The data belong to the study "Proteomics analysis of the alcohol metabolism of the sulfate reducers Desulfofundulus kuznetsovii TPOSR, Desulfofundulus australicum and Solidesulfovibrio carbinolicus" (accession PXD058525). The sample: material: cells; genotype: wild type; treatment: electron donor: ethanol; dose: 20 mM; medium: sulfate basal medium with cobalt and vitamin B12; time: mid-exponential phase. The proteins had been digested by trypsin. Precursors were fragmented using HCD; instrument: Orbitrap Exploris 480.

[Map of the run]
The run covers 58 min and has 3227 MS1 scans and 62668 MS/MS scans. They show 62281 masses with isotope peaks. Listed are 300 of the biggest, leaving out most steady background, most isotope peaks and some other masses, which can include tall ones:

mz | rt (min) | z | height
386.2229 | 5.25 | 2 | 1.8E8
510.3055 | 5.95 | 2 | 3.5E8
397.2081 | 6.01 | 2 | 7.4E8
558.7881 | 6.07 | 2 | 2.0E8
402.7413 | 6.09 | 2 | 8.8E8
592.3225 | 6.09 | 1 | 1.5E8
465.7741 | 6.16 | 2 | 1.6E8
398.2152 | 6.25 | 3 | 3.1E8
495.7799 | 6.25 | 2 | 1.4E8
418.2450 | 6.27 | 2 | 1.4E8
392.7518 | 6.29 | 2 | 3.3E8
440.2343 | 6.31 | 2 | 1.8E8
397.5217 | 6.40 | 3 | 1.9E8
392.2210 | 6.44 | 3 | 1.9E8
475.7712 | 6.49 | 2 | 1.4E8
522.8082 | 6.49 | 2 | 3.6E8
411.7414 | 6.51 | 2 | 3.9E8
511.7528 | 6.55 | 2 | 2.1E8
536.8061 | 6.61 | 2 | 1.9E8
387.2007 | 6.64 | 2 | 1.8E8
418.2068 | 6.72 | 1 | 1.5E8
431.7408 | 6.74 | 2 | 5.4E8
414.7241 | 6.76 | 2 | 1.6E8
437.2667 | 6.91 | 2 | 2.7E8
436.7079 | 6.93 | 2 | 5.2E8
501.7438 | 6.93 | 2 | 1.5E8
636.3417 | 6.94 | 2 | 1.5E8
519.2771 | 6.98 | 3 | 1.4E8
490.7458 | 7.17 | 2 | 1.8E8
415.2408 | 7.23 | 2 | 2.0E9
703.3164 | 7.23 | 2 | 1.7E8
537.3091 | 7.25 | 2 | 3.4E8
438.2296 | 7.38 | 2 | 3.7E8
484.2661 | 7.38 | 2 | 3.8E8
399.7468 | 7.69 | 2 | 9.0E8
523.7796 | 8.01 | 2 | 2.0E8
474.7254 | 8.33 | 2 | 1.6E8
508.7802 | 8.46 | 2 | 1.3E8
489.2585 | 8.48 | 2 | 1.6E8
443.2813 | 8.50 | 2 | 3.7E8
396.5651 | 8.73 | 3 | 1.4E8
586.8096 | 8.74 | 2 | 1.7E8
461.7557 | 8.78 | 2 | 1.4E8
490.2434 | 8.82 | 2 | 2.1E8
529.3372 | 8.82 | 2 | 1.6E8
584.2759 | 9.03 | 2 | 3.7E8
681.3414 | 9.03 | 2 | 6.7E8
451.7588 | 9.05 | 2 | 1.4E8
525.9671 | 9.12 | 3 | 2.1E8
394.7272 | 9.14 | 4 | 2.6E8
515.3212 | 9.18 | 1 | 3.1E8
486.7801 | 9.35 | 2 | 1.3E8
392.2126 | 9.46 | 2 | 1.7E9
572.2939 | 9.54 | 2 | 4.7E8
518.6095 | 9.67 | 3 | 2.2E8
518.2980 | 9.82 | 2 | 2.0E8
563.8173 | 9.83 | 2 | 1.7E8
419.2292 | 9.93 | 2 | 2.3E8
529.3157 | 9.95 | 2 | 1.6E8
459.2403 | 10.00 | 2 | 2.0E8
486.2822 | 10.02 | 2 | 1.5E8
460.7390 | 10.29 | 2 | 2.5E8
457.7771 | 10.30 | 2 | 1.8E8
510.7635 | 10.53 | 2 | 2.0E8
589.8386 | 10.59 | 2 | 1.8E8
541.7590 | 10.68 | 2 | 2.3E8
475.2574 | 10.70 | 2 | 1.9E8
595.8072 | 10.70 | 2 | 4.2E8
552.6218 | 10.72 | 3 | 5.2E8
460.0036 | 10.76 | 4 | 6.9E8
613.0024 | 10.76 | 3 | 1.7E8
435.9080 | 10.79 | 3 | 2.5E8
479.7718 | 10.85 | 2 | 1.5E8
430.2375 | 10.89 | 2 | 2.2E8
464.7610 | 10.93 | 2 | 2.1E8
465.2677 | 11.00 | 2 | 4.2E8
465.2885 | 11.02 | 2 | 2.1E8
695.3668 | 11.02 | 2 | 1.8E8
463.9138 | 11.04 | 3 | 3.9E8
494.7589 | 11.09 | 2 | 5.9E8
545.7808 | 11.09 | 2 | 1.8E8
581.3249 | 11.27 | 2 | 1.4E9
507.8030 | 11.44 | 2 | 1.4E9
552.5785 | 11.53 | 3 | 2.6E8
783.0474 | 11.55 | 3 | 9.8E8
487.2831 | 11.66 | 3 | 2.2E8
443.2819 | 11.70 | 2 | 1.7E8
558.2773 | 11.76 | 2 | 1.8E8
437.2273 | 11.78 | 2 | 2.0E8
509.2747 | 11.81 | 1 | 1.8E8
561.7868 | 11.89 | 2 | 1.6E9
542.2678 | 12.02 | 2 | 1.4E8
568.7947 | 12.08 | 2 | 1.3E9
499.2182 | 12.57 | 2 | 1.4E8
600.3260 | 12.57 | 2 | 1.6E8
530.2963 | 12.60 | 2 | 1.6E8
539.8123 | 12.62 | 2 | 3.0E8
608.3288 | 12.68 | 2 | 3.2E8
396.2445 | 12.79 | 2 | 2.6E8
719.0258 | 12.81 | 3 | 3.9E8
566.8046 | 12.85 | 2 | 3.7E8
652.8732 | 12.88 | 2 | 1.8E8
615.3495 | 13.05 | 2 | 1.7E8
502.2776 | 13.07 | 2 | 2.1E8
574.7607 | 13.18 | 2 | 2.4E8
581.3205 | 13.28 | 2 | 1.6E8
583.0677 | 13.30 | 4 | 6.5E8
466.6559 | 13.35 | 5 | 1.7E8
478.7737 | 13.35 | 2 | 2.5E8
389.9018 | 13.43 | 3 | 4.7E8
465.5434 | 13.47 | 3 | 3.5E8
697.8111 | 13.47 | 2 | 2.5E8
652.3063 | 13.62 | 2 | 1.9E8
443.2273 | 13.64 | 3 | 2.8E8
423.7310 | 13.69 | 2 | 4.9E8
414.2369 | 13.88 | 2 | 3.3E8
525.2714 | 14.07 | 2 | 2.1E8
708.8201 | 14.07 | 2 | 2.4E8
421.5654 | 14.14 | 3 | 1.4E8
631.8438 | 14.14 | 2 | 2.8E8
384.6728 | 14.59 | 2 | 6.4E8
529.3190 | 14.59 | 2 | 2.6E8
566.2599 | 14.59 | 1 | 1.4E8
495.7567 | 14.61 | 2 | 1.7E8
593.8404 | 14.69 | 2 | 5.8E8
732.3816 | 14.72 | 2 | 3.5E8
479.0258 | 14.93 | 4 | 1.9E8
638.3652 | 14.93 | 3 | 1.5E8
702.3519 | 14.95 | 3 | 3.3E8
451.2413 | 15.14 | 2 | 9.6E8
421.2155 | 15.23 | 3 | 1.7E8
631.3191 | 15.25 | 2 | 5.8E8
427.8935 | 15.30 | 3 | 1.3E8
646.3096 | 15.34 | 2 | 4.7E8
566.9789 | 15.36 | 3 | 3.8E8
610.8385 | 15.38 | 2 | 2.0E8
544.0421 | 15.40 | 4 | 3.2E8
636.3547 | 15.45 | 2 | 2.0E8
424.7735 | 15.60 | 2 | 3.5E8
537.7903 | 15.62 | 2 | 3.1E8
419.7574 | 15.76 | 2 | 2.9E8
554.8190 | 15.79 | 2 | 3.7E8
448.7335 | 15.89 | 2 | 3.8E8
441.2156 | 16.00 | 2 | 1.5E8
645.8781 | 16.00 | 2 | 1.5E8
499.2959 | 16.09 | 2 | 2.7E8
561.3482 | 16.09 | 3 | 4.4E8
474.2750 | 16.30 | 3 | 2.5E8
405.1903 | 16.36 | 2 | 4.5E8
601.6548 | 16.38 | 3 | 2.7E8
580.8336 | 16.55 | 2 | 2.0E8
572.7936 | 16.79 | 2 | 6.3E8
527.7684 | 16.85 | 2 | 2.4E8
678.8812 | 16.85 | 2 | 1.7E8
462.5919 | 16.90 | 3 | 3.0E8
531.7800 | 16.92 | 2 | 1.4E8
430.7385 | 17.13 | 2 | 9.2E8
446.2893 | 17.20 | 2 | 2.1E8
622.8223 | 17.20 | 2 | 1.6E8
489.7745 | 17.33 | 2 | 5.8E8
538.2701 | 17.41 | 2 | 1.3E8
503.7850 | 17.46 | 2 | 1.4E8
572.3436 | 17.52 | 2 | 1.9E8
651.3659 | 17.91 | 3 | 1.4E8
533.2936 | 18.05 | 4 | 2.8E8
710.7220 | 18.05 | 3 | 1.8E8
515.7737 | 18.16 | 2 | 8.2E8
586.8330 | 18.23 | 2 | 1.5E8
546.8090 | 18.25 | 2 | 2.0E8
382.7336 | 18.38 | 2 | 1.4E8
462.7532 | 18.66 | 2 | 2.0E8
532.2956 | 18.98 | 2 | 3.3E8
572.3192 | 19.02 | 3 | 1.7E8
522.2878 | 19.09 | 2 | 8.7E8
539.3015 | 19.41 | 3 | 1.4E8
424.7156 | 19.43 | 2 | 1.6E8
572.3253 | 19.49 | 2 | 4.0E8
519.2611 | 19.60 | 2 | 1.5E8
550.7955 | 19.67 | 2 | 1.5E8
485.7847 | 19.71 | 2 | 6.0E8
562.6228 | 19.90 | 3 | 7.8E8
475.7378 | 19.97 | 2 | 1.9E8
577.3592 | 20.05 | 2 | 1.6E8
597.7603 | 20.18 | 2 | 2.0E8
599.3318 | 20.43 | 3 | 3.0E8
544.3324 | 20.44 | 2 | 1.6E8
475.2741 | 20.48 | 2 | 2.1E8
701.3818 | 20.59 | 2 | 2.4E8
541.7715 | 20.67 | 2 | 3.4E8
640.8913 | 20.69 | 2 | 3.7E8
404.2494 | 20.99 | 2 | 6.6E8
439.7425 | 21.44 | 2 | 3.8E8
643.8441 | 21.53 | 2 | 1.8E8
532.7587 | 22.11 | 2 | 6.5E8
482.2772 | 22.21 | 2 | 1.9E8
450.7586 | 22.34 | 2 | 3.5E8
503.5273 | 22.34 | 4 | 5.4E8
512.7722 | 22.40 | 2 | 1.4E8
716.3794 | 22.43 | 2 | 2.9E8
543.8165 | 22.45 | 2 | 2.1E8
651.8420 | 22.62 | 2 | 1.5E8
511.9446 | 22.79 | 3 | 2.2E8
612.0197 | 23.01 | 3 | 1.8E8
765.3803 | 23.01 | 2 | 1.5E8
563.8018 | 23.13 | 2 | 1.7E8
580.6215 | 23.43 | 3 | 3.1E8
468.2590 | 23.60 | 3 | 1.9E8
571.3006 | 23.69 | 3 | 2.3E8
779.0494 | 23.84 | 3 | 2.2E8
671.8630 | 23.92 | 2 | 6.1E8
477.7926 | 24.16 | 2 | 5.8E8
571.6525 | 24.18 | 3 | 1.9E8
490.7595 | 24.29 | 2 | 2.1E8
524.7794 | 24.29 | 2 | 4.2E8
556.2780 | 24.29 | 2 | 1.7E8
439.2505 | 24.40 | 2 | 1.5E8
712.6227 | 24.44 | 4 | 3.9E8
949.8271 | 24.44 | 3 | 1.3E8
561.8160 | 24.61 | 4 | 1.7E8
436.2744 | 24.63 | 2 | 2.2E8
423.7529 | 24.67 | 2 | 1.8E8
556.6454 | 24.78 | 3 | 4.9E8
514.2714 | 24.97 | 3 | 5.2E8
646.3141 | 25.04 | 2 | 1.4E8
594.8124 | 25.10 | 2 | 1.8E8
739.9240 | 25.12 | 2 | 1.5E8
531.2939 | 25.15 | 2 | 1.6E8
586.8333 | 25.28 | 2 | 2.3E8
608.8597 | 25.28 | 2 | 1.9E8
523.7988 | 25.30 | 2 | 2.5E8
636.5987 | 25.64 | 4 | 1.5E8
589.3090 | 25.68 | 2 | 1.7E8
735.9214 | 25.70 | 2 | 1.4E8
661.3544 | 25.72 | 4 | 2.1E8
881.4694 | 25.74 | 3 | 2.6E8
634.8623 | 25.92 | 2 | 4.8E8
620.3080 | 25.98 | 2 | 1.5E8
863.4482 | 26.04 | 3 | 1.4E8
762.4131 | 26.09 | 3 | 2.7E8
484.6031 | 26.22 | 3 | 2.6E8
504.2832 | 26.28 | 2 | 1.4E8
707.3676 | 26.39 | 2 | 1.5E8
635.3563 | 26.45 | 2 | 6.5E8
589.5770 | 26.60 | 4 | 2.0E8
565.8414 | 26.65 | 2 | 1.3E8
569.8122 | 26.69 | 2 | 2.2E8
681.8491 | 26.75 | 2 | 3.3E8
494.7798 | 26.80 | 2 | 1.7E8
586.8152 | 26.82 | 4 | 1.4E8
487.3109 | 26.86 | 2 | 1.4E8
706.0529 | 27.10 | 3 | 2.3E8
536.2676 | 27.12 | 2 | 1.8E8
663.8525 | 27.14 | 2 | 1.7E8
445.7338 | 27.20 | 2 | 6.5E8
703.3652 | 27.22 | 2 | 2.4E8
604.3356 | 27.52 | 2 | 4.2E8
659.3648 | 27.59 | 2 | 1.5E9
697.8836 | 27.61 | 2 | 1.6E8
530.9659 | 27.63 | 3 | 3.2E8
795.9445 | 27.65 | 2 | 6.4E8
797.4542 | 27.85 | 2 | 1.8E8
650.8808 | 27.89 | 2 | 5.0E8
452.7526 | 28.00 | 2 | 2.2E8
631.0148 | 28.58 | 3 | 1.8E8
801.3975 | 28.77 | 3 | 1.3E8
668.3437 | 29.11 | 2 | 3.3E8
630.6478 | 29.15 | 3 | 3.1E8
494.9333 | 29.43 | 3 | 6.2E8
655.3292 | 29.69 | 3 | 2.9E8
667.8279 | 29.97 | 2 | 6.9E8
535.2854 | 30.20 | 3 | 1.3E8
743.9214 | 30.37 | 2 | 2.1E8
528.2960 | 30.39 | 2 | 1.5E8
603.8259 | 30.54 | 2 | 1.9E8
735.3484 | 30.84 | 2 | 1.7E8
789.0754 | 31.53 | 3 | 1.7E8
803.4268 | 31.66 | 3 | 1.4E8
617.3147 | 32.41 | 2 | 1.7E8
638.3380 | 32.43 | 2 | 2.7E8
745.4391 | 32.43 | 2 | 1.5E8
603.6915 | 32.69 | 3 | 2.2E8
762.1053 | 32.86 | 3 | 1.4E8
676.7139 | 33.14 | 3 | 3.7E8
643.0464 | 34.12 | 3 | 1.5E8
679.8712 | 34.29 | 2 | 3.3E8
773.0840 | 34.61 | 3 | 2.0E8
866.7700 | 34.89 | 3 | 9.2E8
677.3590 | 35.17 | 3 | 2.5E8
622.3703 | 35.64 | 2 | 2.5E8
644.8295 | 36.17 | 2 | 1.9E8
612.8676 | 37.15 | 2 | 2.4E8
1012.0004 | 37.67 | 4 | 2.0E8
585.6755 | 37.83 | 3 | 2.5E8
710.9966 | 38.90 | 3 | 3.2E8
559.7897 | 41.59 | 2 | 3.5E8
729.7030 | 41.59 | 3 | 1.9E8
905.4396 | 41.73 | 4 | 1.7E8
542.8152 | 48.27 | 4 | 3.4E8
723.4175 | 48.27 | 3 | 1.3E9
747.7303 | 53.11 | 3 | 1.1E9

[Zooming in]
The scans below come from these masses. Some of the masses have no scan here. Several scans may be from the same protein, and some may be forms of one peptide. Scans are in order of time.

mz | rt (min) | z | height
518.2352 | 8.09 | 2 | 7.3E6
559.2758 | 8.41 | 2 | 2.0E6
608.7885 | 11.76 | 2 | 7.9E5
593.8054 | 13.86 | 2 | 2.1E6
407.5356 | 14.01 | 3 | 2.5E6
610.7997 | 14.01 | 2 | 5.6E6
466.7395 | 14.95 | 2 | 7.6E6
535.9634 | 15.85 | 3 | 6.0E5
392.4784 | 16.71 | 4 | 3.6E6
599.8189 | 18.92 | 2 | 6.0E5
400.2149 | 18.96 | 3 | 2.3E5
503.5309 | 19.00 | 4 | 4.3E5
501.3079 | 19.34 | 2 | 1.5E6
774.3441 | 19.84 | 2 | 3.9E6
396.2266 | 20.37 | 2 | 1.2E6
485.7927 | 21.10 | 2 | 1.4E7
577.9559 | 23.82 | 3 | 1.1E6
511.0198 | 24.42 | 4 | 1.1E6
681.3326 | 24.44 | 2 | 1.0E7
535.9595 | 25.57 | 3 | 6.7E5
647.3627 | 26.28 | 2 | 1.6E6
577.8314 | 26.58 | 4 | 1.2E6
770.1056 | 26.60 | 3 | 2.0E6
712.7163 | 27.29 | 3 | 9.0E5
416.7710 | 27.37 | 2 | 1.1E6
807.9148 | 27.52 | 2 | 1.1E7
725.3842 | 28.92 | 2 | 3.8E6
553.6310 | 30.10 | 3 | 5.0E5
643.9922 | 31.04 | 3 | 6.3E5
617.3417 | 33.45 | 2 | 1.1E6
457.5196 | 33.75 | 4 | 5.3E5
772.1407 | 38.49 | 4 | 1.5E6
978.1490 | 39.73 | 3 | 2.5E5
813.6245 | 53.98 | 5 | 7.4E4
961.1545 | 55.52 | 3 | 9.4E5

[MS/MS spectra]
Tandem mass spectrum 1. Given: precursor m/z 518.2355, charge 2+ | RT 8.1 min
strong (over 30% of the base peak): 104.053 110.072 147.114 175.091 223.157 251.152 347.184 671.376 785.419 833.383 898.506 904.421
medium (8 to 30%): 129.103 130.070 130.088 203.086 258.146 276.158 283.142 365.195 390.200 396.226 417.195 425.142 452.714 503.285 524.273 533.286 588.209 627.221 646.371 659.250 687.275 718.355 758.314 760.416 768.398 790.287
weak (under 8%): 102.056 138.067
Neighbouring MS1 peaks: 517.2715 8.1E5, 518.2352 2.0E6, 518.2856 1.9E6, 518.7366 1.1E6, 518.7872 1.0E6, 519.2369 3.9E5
Best match: MADGHDYVK
Reliability: 99%
Source protein: Carbon starvation protein A (C3Y92_05420, A0A4V0YQL4, Solidesulfovibrio carbinolicus)
Assigned peaks: 104.053: M immonium, 110.072: H immonium, 129.103: y1-H2O, 130.088: y1-NH3, 147.114: y1, 175.091: a2, 203.086: b2, 417.195: y7++, 425.142: internal DGHD, 452.714: y8++, 524.273: y4, 627.221: b6, 718.355: y6, 790.287: b7, 833.383: y7, 904.421: y8
Probable co-eluting peptide: HLNPALNEK (2+, m/z 518.29): 251.152: b2, 276.158: y2, 365.195: b3, 390.200: y3, 503.285: y4, 533.286: b5, 646.371: b6, 671.376: y6, 760.416: b7, 785.419: y7, 898.506: y8

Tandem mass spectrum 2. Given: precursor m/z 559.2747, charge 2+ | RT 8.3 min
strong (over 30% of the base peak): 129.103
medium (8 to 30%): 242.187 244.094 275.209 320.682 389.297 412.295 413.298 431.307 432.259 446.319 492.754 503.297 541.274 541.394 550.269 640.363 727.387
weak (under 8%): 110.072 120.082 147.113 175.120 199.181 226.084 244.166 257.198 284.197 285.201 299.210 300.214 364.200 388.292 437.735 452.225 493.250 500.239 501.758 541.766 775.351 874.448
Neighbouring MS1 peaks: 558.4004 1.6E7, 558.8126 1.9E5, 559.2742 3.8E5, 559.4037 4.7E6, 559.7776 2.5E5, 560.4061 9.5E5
Best match: ENFSHASVAR
Reliability: 99%
Source protein: Colanic acid biosynthesis glycosyltransferase WcaL (C3Y92_04520, A0A4P6HJB4, Solidesulfovibrio carbinolicus)
Assigned peaks: 110.072: H immonium, 120.082: F immonium, 175.120: y1, 226.084: b2-H2O, 244.094: b2, 320.682: y6++, 364.200: y7++, 432.259: y4, 437.735: y8++, 503.297: y5, 550.269: p-H2O++, 640.363: y6, 727.387: y7, 874.448: y8

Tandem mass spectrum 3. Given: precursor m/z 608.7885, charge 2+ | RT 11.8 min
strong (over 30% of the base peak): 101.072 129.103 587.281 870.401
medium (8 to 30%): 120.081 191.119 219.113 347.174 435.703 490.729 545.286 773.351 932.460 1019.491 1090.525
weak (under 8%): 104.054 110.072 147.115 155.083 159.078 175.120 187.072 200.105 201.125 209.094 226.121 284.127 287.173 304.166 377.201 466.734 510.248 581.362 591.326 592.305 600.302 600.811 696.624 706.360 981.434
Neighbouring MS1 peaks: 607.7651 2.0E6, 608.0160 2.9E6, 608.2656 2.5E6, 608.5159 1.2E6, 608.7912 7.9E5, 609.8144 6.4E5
Best match: FAQPGEPGEER
Reliability: 99%
Source protein: GTPase Obg (obg, A0A4P6HJ29, Solidesulfovibrio carbinolicus)
Assigned peaks: 101.072: Q immonium, 120.081: F immonium, 155.083: internal PG, 159.078: internal GE-CO, 175.120: y1, 187.072: internal GE, 191.119: a2, 200.105: internal AQ, 219.113: b2, 226.121: internal QP, 284.127: internal PGE, 304.166: y2, 347.174: b3, 435.703: y8++, 490.729: y9-H2O++, 587.281: y5, 773.351: y7, 870.401: y8, 981.434: y9-NH3

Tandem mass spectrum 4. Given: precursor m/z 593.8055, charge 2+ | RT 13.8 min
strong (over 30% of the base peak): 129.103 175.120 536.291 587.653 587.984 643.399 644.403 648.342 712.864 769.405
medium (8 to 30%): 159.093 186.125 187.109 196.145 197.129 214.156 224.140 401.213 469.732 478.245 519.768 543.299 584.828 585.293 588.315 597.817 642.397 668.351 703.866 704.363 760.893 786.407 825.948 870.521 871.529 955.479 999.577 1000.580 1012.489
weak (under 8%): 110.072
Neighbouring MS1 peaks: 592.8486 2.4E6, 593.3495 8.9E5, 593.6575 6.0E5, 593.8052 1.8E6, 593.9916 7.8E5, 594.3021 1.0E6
Best match: DVWTQRPER
Reliability: 80%
Source protein: Colanic acid biosynthesis glycosyltransferase WcaL (C3Y92_04520, A0A4P6HJB4, Solidesulfovibrio carbinolicus), if the peptide is right
Assigned peaks: 159.093: W immonium, 175.120: y1, 187.109: a2, 401.213: y3, 478.245: y7-NH3++, 536.291: y8++, 585.293: p-NH3++, 668.351: y5-NH3, 769.405: y6-NH3, 955.479: y7-NH3, 1012.489: b8

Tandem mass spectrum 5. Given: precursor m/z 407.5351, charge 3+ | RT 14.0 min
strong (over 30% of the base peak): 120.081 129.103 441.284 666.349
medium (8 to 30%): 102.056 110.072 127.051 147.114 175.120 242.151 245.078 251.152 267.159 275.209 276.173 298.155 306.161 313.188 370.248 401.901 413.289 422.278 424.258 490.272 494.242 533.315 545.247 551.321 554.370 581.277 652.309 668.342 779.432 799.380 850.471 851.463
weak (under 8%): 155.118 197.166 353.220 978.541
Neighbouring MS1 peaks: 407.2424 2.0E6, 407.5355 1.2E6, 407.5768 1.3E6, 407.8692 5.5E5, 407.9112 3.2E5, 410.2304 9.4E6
Best match: GNLHFASSTMR
Reliability: 99%
Source protein: GTPase Obg (obg, A0A4P6HJ29, Solidesulfovibrio carbinolicus)
Assigned peaks: 110.072: H immonium, 120.081: F immonium, 175.120: y1, 306.161: y2, 494.242: y4, 581.277: y5, 652.309: y6, 799.380: y7

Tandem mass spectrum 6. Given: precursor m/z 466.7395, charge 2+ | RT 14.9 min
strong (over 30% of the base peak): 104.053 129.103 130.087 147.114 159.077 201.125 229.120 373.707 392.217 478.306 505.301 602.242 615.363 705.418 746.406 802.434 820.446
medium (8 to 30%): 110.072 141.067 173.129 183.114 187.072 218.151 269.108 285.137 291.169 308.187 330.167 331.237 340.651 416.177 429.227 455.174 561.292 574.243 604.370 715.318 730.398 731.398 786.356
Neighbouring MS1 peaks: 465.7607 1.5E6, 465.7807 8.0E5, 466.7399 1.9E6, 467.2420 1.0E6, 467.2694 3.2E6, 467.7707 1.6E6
Best match: GEMHFLAK
Reliability: 99%
Source protein: Uncharacterized protein (C3Y92_08830, A0A4P6HJE2, Solidesulfovibrio carbinolicus)
Assigned peaks: 104.053: M immonium, 110.072: H immonium, 129.103: y1-H2O, 130.087: y1-NH3, 147.114: y1, 159.077: a2, 187.072: b2, 201.125: y2-NH3, 218.151: y2, 269.108: internal MH, 285.137: internal HF, 308.187: y5++, 331.237: y3, 373.707: y6++, 416.177: internal MHF, 429.227: y7-H2O++, 455.174: b4, 478.306: y4, 574.243: a5, 602.242: b5, 615.363: y5, 746.406: y6
Probable co-eluting peptide: IDTVLTSGK (2+, m/z 467.27): 229.120: b2, 291.169: y3, 330.167: b3, 392.217: y4, 505.301: y5, 604.370: y6, 705.418: y7, 730.398: b7, 820.446: y8

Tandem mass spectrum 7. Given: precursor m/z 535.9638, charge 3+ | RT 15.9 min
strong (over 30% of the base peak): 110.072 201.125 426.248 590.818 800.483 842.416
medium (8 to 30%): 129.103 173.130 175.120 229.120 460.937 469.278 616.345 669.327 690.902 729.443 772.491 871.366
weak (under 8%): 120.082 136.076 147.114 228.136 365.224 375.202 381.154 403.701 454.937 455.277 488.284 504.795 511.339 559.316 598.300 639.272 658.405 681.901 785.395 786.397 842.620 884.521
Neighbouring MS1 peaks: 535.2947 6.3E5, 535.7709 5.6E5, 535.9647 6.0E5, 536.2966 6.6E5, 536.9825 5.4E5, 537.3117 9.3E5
Best match: RLAAVFAAHAGDPPGR
Reliability: 99%
Source protein: Colanic acid biosynthesis glycosyltransferase WcaL (C3Y92_04520, A0A4P6HJB4, Solidesulfovibrio carbinolicus)
Assigned peaks: 110.072: H immonium, 120.082: F immonium, 175.120: y1, 365.224: b7++, 381.154: internal HAGD, 403.701: y8++, 426.248: y4, 469.278: b9++, 504.795: b10++, 511.339: b5, 590.818: b12++, 598.300: y6, 658.405: b6, 669.327: y7, 729.443: b7, 772.491: a8, 800.483: b8

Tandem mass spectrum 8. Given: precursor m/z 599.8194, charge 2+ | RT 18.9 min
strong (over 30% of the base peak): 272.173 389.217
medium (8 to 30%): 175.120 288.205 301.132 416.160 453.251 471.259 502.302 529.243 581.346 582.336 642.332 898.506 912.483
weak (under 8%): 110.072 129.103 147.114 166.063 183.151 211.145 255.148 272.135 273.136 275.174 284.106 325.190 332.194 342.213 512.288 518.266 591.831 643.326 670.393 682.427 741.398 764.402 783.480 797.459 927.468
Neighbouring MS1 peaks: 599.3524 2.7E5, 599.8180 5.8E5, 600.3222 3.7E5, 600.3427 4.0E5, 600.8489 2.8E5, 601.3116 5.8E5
Best match: YHDLLVADPR
Reliability: 99%
Source protein: ATP-grasp domain-containing protein (C3Y92_09185, A0A4V0YRE1, Solidesulfovibrio carbinolicus)
Assigned peaks: 110.072: H immonium, 175.120: y1, 255.148: y2-NH3, 272.173: y2, 273.136: a2, 301.132: b2, 416.160: b3, 529.243: b4, 642.332: b5, 670.393: y6, 741.398: b6, 783.480: y7, 898.506: y8, 927.468: b8

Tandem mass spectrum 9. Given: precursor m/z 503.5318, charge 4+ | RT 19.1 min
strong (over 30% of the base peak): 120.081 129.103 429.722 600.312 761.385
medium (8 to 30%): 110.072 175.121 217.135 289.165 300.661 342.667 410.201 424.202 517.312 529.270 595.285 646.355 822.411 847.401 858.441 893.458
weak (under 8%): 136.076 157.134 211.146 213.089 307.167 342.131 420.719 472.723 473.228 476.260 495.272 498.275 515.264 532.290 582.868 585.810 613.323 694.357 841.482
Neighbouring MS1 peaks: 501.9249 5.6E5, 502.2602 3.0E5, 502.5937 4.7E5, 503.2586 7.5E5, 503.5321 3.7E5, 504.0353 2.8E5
Best match: FGREHGYPLIIKPVDNR
Reliability: 99%
Source protein: ATP-grasp domain-containing protein (C3Y92_09185, A0A4V0YRE1, Solidesulfovibrio carbinolicus)
Assigned peaks: 110.072: H immonium, 120.081: F immonium, 136.076: Y immonium, 175.121: y1, 289.165: y2, 300.661: y5++, 342.667: b6++, 424.202: b7++, 472.723: b8++, 473.228: b4-NH3, 529.270: b9++, 582.868: y10++, 585.810: b10++, 600.312: y5, 841.482: y7, 847.401: b7
Probable co-eluting peptide: FPDELQTR (2+, m/z 503.26): 517.312: y4, 646.355: y5, 761.385: y6, 858.441: y7

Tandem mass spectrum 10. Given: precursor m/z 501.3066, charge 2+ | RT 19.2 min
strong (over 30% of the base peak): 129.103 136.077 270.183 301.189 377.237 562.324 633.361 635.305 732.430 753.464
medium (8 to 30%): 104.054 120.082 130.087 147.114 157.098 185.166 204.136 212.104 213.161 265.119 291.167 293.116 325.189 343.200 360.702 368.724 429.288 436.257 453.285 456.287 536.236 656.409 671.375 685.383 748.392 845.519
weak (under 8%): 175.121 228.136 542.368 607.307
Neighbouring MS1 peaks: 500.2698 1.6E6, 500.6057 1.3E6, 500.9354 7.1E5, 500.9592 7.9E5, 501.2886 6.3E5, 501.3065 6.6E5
Best match: GVLVAGTLSGK
Reliability: 99%
Source protein: Metal-binding protein (C3Y92_02725, A0A4P6HGF0, Solidesulfovibrio carbinolicus)
Assigned peaks: 129.103: a2, 130.087: y1-NH3, 147.114: y1, 157.098: b2, 185.166: internal VL-CO, 204.136: y2, 213.161: internal VL, 228.136: internal VAG, 270.183: b3, 291.167: y3, 343.200: internal AGTL, 562.324: y6, 633.361: y7, 732.430: y8, 845.519: y9

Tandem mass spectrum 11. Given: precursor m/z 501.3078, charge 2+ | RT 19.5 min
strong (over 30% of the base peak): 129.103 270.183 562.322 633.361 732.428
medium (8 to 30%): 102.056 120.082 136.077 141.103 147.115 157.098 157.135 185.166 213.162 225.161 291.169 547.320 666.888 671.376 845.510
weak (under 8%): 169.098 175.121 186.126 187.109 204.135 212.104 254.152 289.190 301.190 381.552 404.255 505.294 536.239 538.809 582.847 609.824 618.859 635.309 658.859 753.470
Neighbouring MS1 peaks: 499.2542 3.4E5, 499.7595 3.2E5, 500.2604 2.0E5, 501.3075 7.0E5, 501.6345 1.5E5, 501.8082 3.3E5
The same precursor as scan 10 and at about the same time. The peaks in common include scan 10's b3, y1, y2, y3, y6, y7, y8 and y9.
Best match: GVLVAGTLSGK
Reliability: 99%
Source protein: Metal-binding protein (C3Y92_02725, A0A4P6HGF0, Solidesulfovibrio carbinolicus)
Assigned peaks: 129.103: a2, 147.115: y1, 157.098: b2, 185.166: internal VL-CO, 186.126: y2-H2O, 187.109: y2-NH3, 204.135: y2, 213.162: internal VL, 270.183: b3, 291.169: y3, 404.255: y4, 505.294: y5, 562.322: y6, 633.361: y7, 732.428: y8, 845.510: y9

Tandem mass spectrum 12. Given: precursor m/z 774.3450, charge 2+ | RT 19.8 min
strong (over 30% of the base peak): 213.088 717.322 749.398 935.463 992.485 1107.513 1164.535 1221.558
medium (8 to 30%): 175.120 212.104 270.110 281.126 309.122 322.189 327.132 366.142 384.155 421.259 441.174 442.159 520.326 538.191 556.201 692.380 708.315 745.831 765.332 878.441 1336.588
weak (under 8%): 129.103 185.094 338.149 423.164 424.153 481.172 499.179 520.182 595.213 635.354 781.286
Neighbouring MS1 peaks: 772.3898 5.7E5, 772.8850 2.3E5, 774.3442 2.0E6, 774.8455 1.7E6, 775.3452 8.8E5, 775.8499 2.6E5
Best match: GGPDGGDGGEGGDVVFR
Reliability: 99%
Source protein: GTPase Obg (obg, A0A4P6HJ29, Solidesulfovibrio carbinolicus)
Assigned peaks: 175.120: y1, 185.094: internal PD-CO, 212.104: b3, 213.088: internal PD, 270.110: internal GPD, 309.122: b4-H2O, 322.189: y2, 327.132: b4, 366.142: b5-H2O, 384.155: b5, 421.259: y3, 423.164: b6-H2O, 441.174: b6, 442.159: internal PDGGD, 499.179: internal PDGGDG, 520.326: y4, 538.191: b7-H2O, 556.201: b7, 595.213: b8-H2O, 635.354: y5, 692.380: y6, 708.315: y15-H2O++, 717.322: y15++, 745.831: y16++, 749.398: y7, 765.332: p-H2O++, 781.286: b10-H2O, 878.441: y8, 935.463: y9, 992.485: y10, 1107.513: y11, 1164.535: y12, 1221.558: y13, 1336.588: y14

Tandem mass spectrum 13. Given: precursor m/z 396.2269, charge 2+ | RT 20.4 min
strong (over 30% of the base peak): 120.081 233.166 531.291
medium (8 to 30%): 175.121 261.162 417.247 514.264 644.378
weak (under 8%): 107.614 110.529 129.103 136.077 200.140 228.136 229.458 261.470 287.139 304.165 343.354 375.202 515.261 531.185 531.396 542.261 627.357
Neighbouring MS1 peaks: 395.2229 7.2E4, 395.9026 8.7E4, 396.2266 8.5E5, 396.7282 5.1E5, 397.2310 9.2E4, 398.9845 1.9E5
Best match: FIGIGER
Reliability: 65%
Next best: FLDAIGR 25%
Different peptides fit this precursor.
Source protein: Signal recognition particle receptor FtsY (ftsY, A0A6N7INY9, Desulfofundulus thermobenzoicus), if the peptide is right
Assigned peaks (top candidate): 120.081: F immonium, 175.121: y1, 228.136: internal GIG, 233.166: a2, 261.162: b2, 287.139: y2-NH3, 304.165: y2, 514.264: y5-NH3, 531.291: y5, 627.357: y6-NH3, 644.378: y6

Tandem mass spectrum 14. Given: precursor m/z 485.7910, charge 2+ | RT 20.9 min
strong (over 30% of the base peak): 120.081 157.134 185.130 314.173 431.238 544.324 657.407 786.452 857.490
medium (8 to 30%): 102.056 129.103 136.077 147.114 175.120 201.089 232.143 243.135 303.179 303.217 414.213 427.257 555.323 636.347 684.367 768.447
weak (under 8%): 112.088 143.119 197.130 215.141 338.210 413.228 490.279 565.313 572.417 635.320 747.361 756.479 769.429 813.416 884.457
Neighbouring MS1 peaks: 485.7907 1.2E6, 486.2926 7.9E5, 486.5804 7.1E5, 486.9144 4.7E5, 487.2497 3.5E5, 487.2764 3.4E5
Best match: LAELLQAGR
Reliability: 99%
Source protein: Uncharacterized protein (C3Y92_08830, A0A4P6HJE2, Solidesulfovibrio carbinolicus)
Assigned peaks: 102.056: E immonium, 112.088: R-NH3 immonium, 157.134: a2, 175.120: y1, 185.130: b2, 201.089: internal AE, 215.141: internal EL-CO, 232.143: y2, 243.135: internal EL, 303.179: y3, 314.173: b3, 413.228: y4-H2O, 414.213: y4-NH3, 427.257: b4, 431.238: y4, 544.324: y5, 657.407: y6, 768.447: y7-H2O, 769.429: y7-NH3, 786.452: y7, 857.490: y8

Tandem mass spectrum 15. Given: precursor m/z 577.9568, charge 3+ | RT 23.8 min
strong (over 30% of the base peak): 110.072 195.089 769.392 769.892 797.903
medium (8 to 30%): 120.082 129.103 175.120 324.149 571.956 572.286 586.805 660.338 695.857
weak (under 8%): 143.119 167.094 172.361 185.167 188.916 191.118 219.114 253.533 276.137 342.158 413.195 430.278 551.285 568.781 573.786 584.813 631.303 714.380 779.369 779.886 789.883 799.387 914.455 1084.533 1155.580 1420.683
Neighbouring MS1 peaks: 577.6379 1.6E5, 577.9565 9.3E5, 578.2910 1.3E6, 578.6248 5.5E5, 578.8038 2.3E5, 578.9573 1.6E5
Best match: HGFAFAGQNAWRVDR
Reliability: 99%
Source protein: Nitronate monooxygenase (C3Y92_12785, A0A4P6HN50, Solidesulfovibrio carbinolicus)
Assigned peaks: 110.072: H immonium, 120.082: F immonium, 167.094: a2, 175.120: y1, 191.118: internal FA-CO, 195.089: b2, 219.114: internal FA, 276.137: internal GFA, 324.149: b3-H2O, 342.158: b3, 413.195: b4, 551.285: y9++, 571.956: p-H2O+++, 572.286: p-NH3+++, 586.805: y10++, 631.303: b6, 660.338: y11++, 695.857: y12++, 769.392: y13++, 769.892: y13++ isotope, 779.369: b14++, 797.903: y14++, 1084.533: y9-NH3, 1155.580: y10-NH3

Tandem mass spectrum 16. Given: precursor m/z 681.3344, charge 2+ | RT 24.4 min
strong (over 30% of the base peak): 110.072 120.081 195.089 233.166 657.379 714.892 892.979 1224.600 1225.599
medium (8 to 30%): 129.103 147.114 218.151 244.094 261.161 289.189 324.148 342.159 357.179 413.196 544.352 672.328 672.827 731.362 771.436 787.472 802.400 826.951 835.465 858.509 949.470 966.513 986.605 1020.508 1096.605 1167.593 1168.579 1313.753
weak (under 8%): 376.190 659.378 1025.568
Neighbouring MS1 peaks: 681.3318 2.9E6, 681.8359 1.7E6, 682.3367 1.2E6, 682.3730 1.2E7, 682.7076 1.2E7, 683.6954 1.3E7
Relative to scan 15, the neutral mass is about 370.19 Da lighter. Recurring here: that scan's b2, b3 and b4.
Best match: HGFAFAGQNAWR
Reliability: 99%
Source protein: Nitronate monooxygenase (C3Y92_12785, A0A4P6HN50, Solidesulfovibrio carbinolicus)
Assigned peaks: 110.072: H immonium, 120.081: F immonium, 195.089: b2, 324.148: b3-H2O, 342.159: b3, 413.196: b4, 672.328: p-H2O++, 672.827: p-H2O++ isotope, 731.362: y6, 802.400: y7, 949.470: y8, 1020.508: y9, 1224.600: y11, 1225.599: y11 isotope

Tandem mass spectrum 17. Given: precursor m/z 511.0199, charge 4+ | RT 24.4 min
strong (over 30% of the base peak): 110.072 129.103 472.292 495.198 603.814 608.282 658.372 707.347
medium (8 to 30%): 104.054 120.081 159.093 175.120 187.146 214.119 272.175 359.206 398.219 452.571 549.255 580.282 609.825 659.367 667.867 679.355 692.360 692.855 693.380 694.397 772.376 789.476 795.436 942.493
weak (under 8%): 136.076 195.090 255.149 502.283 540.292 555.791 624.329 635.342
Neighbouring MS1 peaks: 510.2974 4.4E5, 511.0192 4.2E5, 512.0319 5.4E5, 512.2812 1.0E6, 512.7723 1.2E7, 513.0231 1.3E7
Best match: HGANDLVKPAGWHWISPR
Reliability: 99%
Source protein: Uncharacterized protein (C3Y92_08830, A0A4P6HJE2, Solidesulfovibrio carbinolicus)
Assigned peaks: 110.072: H immonium, 159.093: W immonium, 175.120: y1, 195.090: b2, 255.149: y2-NH3, 272.175: y2, 359.206: y3, 398.219: y6++, 472.292: y4, 495.198: b5, 502.283: b10++, 603.814: y10++, 608.282: b6, 635.342: y17+++, 658.372: y5, 667.867: y11++, 679.355: a7, 692.360: b13++, 692.855: b13++ isotope, 707.347: b7, 795.436: y6

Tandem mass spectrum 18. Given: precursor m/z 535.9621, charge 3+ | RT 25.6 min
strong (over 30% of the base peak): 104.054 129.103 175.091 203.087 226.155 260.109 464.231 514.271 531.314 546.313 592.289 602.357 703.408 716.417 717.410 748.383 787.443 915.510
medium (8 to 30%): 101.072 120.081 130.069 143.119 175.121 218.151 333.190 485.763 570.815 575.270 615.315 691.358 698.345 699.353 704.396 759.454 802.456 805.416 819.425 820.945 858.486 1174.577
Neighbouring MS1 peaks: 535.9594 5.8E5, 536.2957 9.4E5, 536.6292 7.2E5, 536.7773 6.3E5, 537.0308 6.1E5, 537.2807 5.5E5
Best match: RFIELGAAGVQMGTR
Reliability: 99%
Source protein: Nitronate monooxygenase (C3Y92_12785, A0A4P6HN50, Solidesulfovibrio carbinolicus)
Assigned peaks: 101.072: Q immonium, 104.054: M immonium, 120.081: F immonium, 175.121: y1, 260.109: internal QM, 333.190: y3, 464.231: y4, 546.313: b4, 575.270: y5-NH3, 592.289: y5, 691.358: y6, 716.417: b6, 748.383: y7, 759.454: a7, 787.443: b7, 819.425: y8, 858.486: b8, 915.510: b9

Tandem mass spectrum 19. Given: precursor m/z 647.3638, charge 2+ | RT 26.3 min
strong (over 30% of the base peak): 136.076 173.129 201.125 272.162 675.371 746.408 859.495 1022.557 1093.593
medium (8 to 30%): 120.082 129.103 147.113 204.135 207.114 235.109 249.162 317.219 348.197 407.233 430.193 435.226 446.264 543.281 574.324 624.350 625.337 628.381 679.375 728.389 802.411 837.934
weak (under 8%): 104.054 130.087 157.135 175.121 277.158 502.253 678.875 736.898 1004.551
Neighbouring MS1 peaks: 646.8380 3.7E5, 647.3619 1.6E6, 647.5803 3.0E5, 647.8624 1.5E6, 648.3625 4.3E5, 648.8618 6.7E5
Best match: SLAYIATQEIGK
Reliability: 99%
Source protein: Carbon starvation protein A (C3Y92_05420, A0A4V0YQL4, Solidesulfovibrio carbinolicus)
Assigned peaks: 129.103: y1-H2O, 130.087: y1-NH3, 136.076: Y immonium, 147.113: y1, 173.129: a2, 201.125: b2, 204.135: y2, 207.114: internal AY-CO, 235.109: internal AY, 249.162: internal YI-CO, 272.162: b3, 277.158: internal YI, 317.219: y3, 348.197: internal LAY, 407.233: a4, 430.193: internal ATQE, 435.226: b4, 446.264: y4, 574.324: y5, 675.371: y6, 746.408: y7, 859.495: y8, 1004.551: y9-H2O, 1022.557: y9, 1093.593: y10

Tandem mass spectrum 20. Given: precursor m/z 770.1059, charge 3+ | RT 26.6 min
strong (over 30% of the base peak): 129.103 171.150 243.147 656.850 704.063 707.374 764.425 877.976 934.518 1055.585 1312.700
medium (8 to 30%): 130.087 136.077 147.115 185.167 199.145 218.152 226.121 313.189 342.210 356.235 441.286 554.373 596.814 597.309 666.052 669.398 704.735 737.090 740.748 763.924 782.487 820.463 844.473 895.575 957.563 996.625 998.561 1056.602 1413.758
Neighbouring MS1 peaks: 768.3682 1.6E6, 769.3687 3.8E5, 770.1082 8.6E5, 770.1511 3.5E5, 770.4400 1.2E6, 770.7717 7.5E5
Best match: VVNKIDLLTPEELAERQAAAK
Reliability: 99%
Source protein: GTPase Obg (obg, A0A4P6HJ29, Solidesulfovibrio carbinolicus)
Assigned peaks: 129.103: y1-H2O, 130.087: y1-NH3, 147.115: y1, 171.150: a2, 199.145: b2, 218.152: y2, 243.147: internal NK, 313.189: b3, 356.235: internal NKI, 441.286: b4, 554.373: b5, 656.850: y12++, 666.052: y18+++, 669.398: b6, 704.063: y19+++, 707.374: y13++, 737.090: y20+++, 763.924: y14++, 764.425: p-NH3+++, 782.487: b7, 820.463: y15++, 844.473: y8, 877.976: y16++, 895.575: b8, 934.518: y17++, 957.563: y9, 996.625: b9, 998.561: y18++, 1055.585: y19++, 1312.700: y12, 1413.758: y13

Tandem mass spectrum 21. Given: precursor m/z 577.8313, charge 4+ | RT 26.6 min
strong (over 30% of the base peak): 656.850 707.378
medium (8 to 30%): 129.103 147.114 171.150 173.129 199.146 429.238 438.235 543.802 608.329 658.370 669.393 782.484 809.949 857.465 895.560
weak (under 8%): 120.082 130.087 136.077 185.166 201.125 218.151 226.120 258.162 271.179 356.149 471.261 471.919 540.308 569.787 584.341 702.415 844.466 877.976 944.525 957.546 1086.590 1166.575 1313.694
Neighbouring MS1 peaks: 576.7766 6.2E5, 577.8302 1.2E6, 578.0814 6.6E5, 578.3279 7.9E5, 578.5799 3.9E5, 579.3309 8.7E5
The same neutral mass as scan 20, at another charge and at about the same time. Recurring here: that scan's b8, y1, y2, y8, y9, y12++, y13++ and y16++.
Best match: VVNKIDLLTPEELAERQAAAK
Reliability: 99%
Source protein: GTPase Obg (obg, A0A4P6HJ29, Solidesulfovibrio carbinolicus)
Assigned peaks: 129.103: y1-H2O, 130.087: y1-NH3, 147.114: y1, 171.150: a2, 199.146: b2, 201.125: y2-NH3, 218.151: y2, 271.179: y3-H2O, 356.149: internal PEE, 438.235: y12+++, 471.261: y5-NH3, 471.919: y13+++, 543.802: y10++, 608.329: y11++, 656.850: y12++, 669.393: b6, 707.378: y13++, 782.484: b7, 844.466: y8, 877.976: y16++, 895.560: b8, 957.546: y9, 1086.590: y10

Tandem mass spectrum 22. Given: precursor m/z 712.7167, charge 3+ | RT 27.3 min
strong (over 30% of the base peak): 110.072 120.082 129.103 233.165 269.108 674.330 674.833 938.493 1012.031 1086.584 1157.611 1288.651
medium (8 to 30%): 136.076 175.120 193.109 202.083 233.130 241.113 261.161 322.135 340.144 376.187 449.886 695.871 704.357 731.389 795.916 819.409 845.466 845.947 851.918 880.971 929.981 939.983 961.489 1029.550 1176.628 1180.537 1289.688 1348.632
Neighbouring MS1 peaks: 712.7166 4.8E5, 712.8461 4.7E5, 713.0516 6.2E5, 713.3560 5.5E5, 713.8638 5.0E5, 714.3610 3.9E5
Best match: IFDAVEATLSKEDVDTVKR
Reliability: 99%
Source protein: Uncharacterized protein (C3Y92_18730, A0A4P6HSP8, Solidesulfovibrio carbinolicus)
Assigned peaks: 120.082: F immonium, 175.120: y1, 233.165: a2, 261.161: b2, 376.187: b3, 695.871: y12++, 731.389: y13++, 795.916: y14++, 845.466: y15++, 880.971: y16++, 929.981: y17-NH3++, 938.493: y17++, 961.489: y8, 1012.031: y18++, 1157.611: b11-H2O, 1176.628: y10, 1289.688: y11
Probable co-eluting peptide: HMAGPLSGLSGGWR (2+, m/z 713.36): 269.108: b2, 340.144: b3, 819.409: y8, 1029.550: y10, 1288.651: y13

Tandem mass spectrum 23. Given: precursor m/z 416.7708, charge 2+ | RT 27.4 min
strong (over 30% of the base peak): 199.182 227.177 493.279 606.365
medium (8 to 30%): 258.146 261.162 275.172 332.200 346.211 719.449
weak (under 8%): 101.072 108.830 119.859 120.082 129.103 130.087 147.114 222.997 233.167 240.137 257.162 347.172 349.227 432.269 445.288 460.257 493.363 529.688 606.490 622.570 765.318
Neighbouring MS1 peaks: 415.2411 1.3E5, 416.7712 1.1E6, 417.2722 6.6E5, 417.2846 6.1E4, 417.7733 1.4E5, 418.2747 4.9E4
Best match: LLLFAQK
Reliability: 99%
Source protein: ATP-grasp domain-containing protein (C3Y92_09185, A0A4V0YRE1, Solidesulfovibrio carbinolicus)
Assigned peaks: 101.072: Q immonium, 120.082: F immonium, 129.103: y1-H2O, 130.087: y1-NH3, 147.114: y1, 199.182: a2, 227.177: b2, 233.167: internal LF-CO, 257.162: y2-H2O, 258.146: y2-NH3, 261.162: internal LF, 275.172: y2, 332.200: internal LFA, 346.211: y3, 347.172: internal FAQ, 460.257: internal LFAQ, 493.279: y4, 606.365: y5, 719.449: y6

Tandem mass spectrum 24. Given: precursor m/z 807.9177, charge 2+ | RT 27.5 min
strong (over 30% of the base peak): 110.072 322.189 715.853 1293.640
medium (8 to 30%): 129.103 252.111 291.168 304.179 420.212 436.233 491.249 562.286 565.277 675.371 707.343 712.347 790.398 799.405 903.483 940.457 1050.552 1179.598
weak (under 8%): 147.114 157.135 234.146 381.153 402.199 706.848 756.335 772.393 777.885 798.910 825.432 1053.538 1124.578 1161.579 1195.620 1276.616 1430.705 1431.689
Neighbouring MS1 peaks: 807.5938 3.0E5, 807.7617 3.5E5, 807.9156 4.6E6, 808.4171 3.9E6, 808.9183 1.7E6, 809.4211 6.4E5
Best match: AIHNEFLDLAAEGSK
Reliability: 99%
Source protein: Nitronate monooxygenase (C3Y92_12785, A0A4P6HN50, Solidesulfovibrio carbinolicus)
Assigned peaks: 110.072: H immonium, 129.103: y1-H2O, 147.114: y1, 157.135: a2, 234.146: y2, 252.111: internal HN, 291.168: y3, 304.179: b3-H2O, 322.189: b3, 381.153: internal HNE, 402.199: y4-H2O, 420.212: y4, 436.233: b4, 491.249: y5, 562.286: y6, 565.277: b5, 675.371: y7, 706.848: y13-H2O++, 707.343: y13-NH3++, 712.347: b6, 715.853: y13++, 772.393: y14++, 790.398: y8, 798.910: p-H2O++, 799.405: p-NH3++, 825.432: b7, 903.483: y9, 940.457: b8, 1050.552: y10, 1053.538: b9, 1124.578: b10, 1161.579: y11-H2O, 1179.598: y11, 1195.620: b11, 1276.616: y12-NH3, 1293.640: y12, 1430.705: y13

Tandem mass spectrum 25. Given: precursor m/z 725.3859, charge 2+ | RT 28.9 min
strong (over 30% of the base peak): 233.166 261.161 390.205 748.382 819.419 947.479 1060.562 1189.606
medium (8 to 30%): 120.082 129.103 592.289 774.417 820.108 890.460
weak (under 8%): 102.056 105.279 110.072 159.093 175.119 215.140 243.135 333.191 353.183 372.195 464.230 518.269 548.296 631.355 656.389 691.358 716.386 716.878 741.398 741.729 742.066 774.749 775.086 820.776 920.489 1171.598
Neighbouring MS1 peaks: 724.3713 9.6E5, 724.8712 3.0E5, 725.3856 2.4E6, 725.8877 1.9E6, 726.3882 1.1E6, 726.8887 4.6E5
Compared with scan 18, the neutral mass is about 156.11 Da lighter. The peaks in common include that scan's y1, y3, y4, y5, y6, y7 and y8. Shifted by that mass: scan 18's b4 to 390.205 (b3 here).
Best match: FIELGAAGVQMGTR
Reliability: 99%
Source protein: Nitronate monooxygenase (C3Y92_12785, A0A4P6HN50, Solidesulfovibrio carbinolicus)
Assigned peaks: 102.056: E immonium, 120.082: F immonium, 175.119: y1, 215.140: internal IE-CO, 233.166: a2, 243.135: internal IE, 261.161: b2, 333.191: y3, 372.195: b3-H2O, 390.205: b3, 464.230: y4, 592.289: y5, 631.355: b6, 691.358: y6, 716.386: p-H2O++, 716.878: p-NH3++, 741.398: b8-H2O, 748.382: y7, 819.419: y8, 890.460: y9, 947.479: y10, 1060.562: y11, 1171.598: y12-H2O, 1189.606: y12

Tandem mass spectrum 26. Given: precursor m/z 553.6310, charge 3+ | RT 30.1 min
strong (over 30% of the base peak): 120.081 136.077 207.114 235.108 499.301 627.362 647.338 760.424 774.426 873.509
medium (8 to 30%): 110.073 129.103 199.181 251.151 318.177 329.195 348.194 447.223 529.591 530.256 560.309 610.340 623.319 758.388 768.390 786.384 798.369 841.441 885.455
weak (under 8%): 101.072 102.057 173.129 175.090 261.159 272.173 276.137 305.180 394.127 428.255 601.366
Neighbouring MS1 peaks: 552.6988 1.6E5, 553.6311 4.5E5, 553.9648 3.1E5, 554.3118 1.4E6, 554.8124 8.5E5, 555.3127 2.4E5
Best match: HLTVDGYVFQGLGPR
Reliability: 99%
Source protein: ATP-grasp domain-containing protein (C3Y92_09185, A0A4V0YRE1, Solidesulfovibrio carbinolicus)
Assigned peaks: 101.072: Q immonium, 110.073: H immonium, 120.081: F immonium, 136.077: Y immonium, 251.151: b2, 272.173: y2, 276.137: internal FQ, 329.195: y3, 499.301: y5, 610.340: y6-NH3, 623.319: b6, 627.362: y6, 758.388: a7, 774.426: y7, 786.384: b7, 873.509: y8, 885.455: b8
Probable co-eluting peptide: SFILSLEGNK (2+, m/z 554.31): 235.108: b2, 261.159: y2, 318.177: y3, 348.194: b3, 447.223: y4, 560.309: y5, 647.338: y6, 760.424: y7

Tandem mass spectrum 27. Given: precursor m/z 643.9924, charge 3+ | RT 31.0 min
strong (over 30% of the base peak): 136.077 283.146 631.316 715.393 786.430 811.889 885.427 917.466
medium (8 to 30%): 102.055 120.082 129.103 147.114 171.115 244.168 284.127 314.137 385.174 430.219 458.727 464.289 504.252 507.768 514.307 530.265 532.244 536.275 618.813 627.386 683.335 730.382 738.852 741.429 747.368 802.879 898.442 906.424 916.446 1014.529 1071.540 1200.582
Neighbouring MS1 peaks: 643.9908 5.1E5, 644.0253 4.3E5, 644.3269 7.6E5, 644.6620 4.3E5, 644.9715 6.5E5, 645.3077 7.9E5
Best match: TPDAFVVEGPMAGGHLGFK
Reliability: 98%
Source protein: Nitronate monooxygenase (C3Y92_12785, A0A4P6HN50, Solidesulfovibrio carbinolicus)
Assigned peaks: 102.055: E immonium, 120.082: F immonium, 129.103: y1-H2O, 147.114: y1, 171.115: a2, 284.127: internal PDA, 314.137: b3, 385.174: b4, 464.289: y4, 507.768: y10++, 530.265: internal PDAFV, 532.244: b5, 536.275: y11++, 631.316: b6, 715.393: y7, 730.382: b7, 786.430: y8, 898.442: b9-H2O, 916.446: b9, 917.466: y9, 1014.529: y10, 1071.540: y11, 1200.582: y12

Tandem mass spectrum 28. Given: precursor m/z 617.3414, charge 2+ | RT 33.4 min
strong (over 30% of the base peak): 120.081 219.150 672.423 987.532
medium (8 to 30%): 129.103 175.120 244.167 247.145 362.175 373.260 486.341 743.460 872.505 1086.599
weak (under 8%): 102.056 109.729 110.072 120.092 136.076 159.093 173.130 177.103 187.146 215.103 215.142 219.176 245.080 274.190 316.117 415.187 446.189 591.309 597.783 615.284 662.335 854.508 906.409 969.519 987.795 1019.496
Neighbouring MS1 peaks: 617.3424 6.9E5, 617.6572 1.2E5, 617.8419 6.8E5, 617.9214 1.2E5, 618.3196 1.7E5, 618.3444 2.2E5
Best match: FVDEAWIVVR
Reliability: 99%
Source protein: GTPase Obg (obg, A0A4P6HJ29, Solidesulfovibrio carbinolicus)
Assigned peaks: 102.056: E immonium, 120.081: F immonium, 159.093: W immonium, 175.120: y1, 215.103: internal VD, 219.150: a2, 245.080: internal DE, 247.145: b2, 274.190: y2, 316.117: internal DEA, 362.175: b3, 373.260: y3, 415.187: internal VDEA, 486.341: y4, 672.423: y5, 743.460: y6, 872.505: y7, 969.519: y8-H2O, 987.532: y8, 1086.599: y9

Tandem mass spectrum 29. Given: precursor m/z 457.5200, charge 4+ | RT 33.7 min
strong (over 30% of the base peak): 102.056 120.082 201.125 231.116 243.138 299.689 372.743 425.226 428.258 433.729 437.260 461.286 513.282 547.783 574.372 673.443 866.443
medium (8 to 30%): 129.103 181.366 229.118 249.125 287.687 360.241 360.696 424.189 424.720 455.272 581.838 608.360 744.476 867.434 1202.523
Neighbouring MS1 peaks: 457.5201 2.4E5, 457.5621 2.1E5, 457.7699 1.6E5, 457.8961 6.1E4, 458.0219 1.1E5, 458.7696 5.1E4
Best match: ALRGDLNTLEAVLTGKR
Reliability: 90%
Source protein: Uncharacterized protein (C3Y92_08830, A0A4P6HJE2, Solidesulfovibrio carbinolicus)
Assigned peaks: 102.056: E immonium, 287.687: y5++, 360.241: y3, 372.743: y7++, 428.258: y8-H2O++, 437.260: y8++, 461.286: y4, 513.282: b5, 574.372: y5, 608.360: b6-H2O, 673.443: y6, 744.476: y7

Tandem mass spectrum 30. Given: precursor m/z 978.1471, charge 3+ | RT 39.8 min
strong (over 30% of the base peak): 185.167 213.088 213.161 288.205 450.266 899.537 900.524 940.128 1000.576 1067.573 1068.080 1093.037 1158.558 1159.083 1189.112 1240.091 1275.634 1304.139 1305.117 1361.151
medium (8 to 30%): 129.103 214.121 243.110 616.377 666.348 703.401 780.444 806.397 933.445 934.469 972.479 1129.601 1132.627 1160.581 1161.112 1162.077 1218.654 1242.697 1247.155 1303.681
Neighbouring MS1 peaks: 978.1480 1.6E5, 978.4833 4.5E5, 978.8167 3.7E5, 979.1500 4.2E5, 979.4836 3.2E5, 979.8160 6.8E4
Best match: GGPDGGDGGEGGDVVFRANPDLLTLYDLR
Reliability: 90%
Source protein: GTPase Obg (obg, A0A4P6HJ29, Solidesulfovibrio carbinolicus)
Assigned peaks: 288.205: y2, 780.444: y13++, 940.128: y27+++, 972.479: p-NH3+++, 1067.573: y19++, 1068.080: y19++ isotope, 1160.581: y21++, 1189.112: y22++, 1218.654: y10, 1361.151: y26++

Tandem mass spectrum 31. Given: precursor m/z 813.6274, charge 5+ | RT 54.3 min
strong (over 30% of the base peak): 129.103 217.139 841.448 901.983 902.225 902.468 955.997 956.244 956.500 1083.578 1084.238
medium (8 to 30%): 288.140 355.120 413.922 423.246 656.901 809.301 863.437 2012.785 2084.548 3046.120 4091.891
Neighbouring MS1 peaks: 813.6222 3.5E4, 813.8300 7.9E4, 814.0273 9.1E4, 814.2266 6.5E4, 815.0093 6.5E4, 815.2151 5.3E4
Best match: no peptide assigned

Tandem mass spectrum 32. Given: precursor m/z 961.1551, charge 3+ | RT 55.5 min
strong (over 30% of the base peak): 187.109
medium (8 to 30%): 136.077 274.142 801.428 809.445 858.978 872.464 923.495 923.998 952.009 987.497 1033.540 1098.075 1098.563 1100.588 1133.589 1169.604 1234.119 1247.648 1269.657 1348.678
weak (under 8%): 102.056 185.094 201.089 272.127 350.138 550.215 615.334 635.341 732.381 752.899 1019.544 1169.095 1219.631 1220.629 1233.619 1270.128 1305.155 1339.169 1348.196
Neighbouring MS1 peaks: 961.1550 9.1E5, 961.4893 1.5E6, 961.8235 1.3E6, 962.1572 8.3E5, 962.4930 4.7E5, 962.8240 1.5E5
Best match: VDRIMSVADLFKELVEGYEAAEAASPA
Reliability: 99%
Source protein: Nitronate monooxygenase (C3Y92_12785, A0A4P6HN50, Solidesulfovibrio carbinolicus)
Assigned peaks: 102.056: E immonium, 136.077: Y immonium, 185.094: internal SP, 187.109: y2, 201.089: internal EA, 272.127: internal EAA, 274.142: y3, 350.138: internal EGY, 615.334: b5, 752.899: b13++, 801.428: b7, 809.445: b14++, 858.978: b15++, 872.464: b8, 923.495: b16++, 923.998: b16++ isotope, 952.009: b17++, 987.497: b9, 1033.540: b18++, 1098.075: b19++, 1100.588: b10, 1133.589: b20++, 1169.095: b21++, 1169.604: b21++ isotope, 1233.619: b22++, 1234.119: b22++ isotope, 1247.648: b11, 1339.169: b25-H2O++, 1348.196: b25++

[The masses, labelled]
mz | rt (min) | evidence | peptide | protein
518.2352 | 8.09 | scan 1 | MADGHDYVK | Carbon starvation protein A (A0A4V0YQL4)
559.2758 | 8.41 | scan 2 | ENFSHASVAR | Colanic acid biosynthesis glycosyltransferase WcaL (A0A4P6HJB4)
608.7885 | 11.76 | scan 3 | FAQPGEPGEER | obg
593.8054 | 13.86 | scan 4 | DVWTQRPER (uncertain) | Colanic acid biosynthesis glycosyltransferase WcaL (A0A4P6HJB4), if the peptide is right
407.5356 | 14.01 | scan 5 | GNLHFASSTMR | obg
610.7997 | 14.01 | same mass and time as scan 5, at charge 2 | GNLHFASSTMR | obg
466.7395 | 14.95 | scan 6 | GEMHFLAK | Uncharacterized protein (A0A4P6HJE2)
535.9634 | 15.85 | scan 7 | RLAAVFAAHAGDPPGR | Colanic acid biosynthesis glycosyltransferase WcaL (A0A4P6HJB4)
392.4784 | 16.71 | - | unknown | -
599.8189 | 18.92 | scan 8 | YHDLLVADPR | ATP-grasp domain-containing protein (A0A4V0YRE1)
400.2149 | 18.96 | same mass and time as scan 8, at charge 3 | YHDLLVADPR | ATP-grasp domain-containing protein (A0A4V0YRE1)
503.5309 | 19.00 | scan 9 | FGREHGYPLIIKPVDNR | ATP-grasp domain-containing protein (A0A4V0YRE1)
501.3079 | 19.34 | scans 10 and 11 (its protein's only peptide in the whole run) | GVLVAGTLSGK | Metal-binding protein (A0A4P6HGF0) (rests on one peptide)
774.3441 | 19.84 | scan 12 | GGPDGGDGGEGGDVVFR | obg
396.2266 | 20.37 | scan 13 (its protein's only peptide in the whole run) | FIGIGER (uncertain) | ftsY, if the peptide is right (rests on one peptide)
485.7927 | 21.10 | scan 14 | LAELLQAGR | Uncharacterized protein (A0A4P6HJE2)
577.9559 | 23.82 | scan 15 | HGFAFAGQNAWRVDR | Nitronate monooxygenase (A0A4P6HN50)
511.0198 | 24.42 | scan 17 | HGANDLVKPAGWHWISPR | Uncharacterized protein (A0A4P6HJE2)
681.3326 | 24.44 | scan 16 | HGFAFAGQNAWR | Nitronate monooxygenase (A0A4P6HN50)
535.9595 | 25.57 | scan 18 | RFIELGAAGVQMGTR | Nitronate monooxygenase (A0A4P6HN50)
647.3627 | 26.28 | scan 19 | SLAYIATQEIGK | Carbon starvation protein A (A0A4V0YQL4)
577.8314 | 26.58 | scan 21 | VVNKIDLLTPEELAERQAAAK | obg
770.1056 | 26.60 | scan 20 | VVNKIDLLTPEELAERQAAAK | obg
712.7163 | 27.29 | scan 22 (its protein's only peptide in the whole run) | IFDAVEATLSKEDVDTVKR | Uncharacterized protein (A0A4P6HSP8) (rests on one peptide)
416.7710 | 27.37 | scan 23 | LLLFAQK | ATP-grasp domain-containing protein (A0A4V0YRE1)
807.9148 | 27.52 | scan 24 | AIHNEFLDLAAEGSK | Nitronate monooxygenase (A0A4P6HN50)
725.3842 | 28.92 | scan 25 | FIELGAAGVQMGTR | Nitronate monooxygenase (A0A4P6HN50)
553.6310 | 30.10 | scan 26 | HLTVDGYVFQGLGPR | ATP-grasp domain-containing protein (A0A4V0YRE1)
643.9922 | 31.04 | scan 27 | TPDAFVVEGPMAGGHLGFK | Nitronate monooxygenase (A0A4P6HN50)
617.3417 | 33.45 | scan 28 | FVDEAWIVVR | obg
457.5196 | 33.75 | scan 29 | ALRGDLNTLEAVLTGKR | Uncharacterized protein (A0A4P6HJE2)
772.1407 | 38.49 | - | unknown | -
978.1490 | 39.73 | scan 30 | GGPDGGDGGEGGDVVFRANPDLLTLYDLR | obg
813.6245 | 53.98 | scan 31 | unknown | -
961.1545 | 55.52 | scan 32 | VDRIMSVADLFKELVEGYEAAEAASPA | Nitronate monooxygenase (A0A4P6HN50)

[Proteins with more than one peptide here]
- Scans 1 and 19: 2 peptides of Carbon starvation protein A (C3Y92_05420, A0A4V0YQL4, Solidesulfovibrio carbinolicus). These scans cover residues 43-51 and 115-126 of its 603 residues.
- Scans 2 and 7: 2 peptides of Colanic acid biosynthesis glycosyltransferase WcaL (C3Y92_04520, A0A4P6HJB4, Solidesulfovibrio carbinolicus). These scans cover residues 46-55 and 401-416 of its 423 residues. Scan 4 may belong here too.
- Scans 3, 5, 12, 20, 21, 28 and 30: 6 peptides of GTPase Obg (obg, A0A4P6HJ29, Solidesulfovibrio carbinolicus). These scans cover residues 3-12, 32-60, 172-182, 186-196 and 328-348 of its 398 residues.
- Scans 6, 14, 17 and 29: 4 peptides of Uncharacterized protein (C3Y92_08830, A0A4P6HJE2, Solidesulfovibrio carbinolicus). These scans cover residues 32-48, 98-123 and 134-142 of its 168 residues.
- Scans 8, 9, 23 and 26: 4 peptides of ATP-grasp domain-containing protein (C3Y92_09185, A0A4V0YRE1, Solidesulfovibrio carbinolicus). These scans cover residues 38-47, 52-58, 128-144 and 184-198 of its 405 residues.
- Scans 15, 16, 18, 24, 25, 27 and 32: 7 peptides of Nitronate monooxygenase (C3Y92_12785, A0A4P6HN50, Solidesulfovibrio carbinolicus). These scans cover residues 156-174, 223-237, 275-289 and 325-363 of its 363 residues.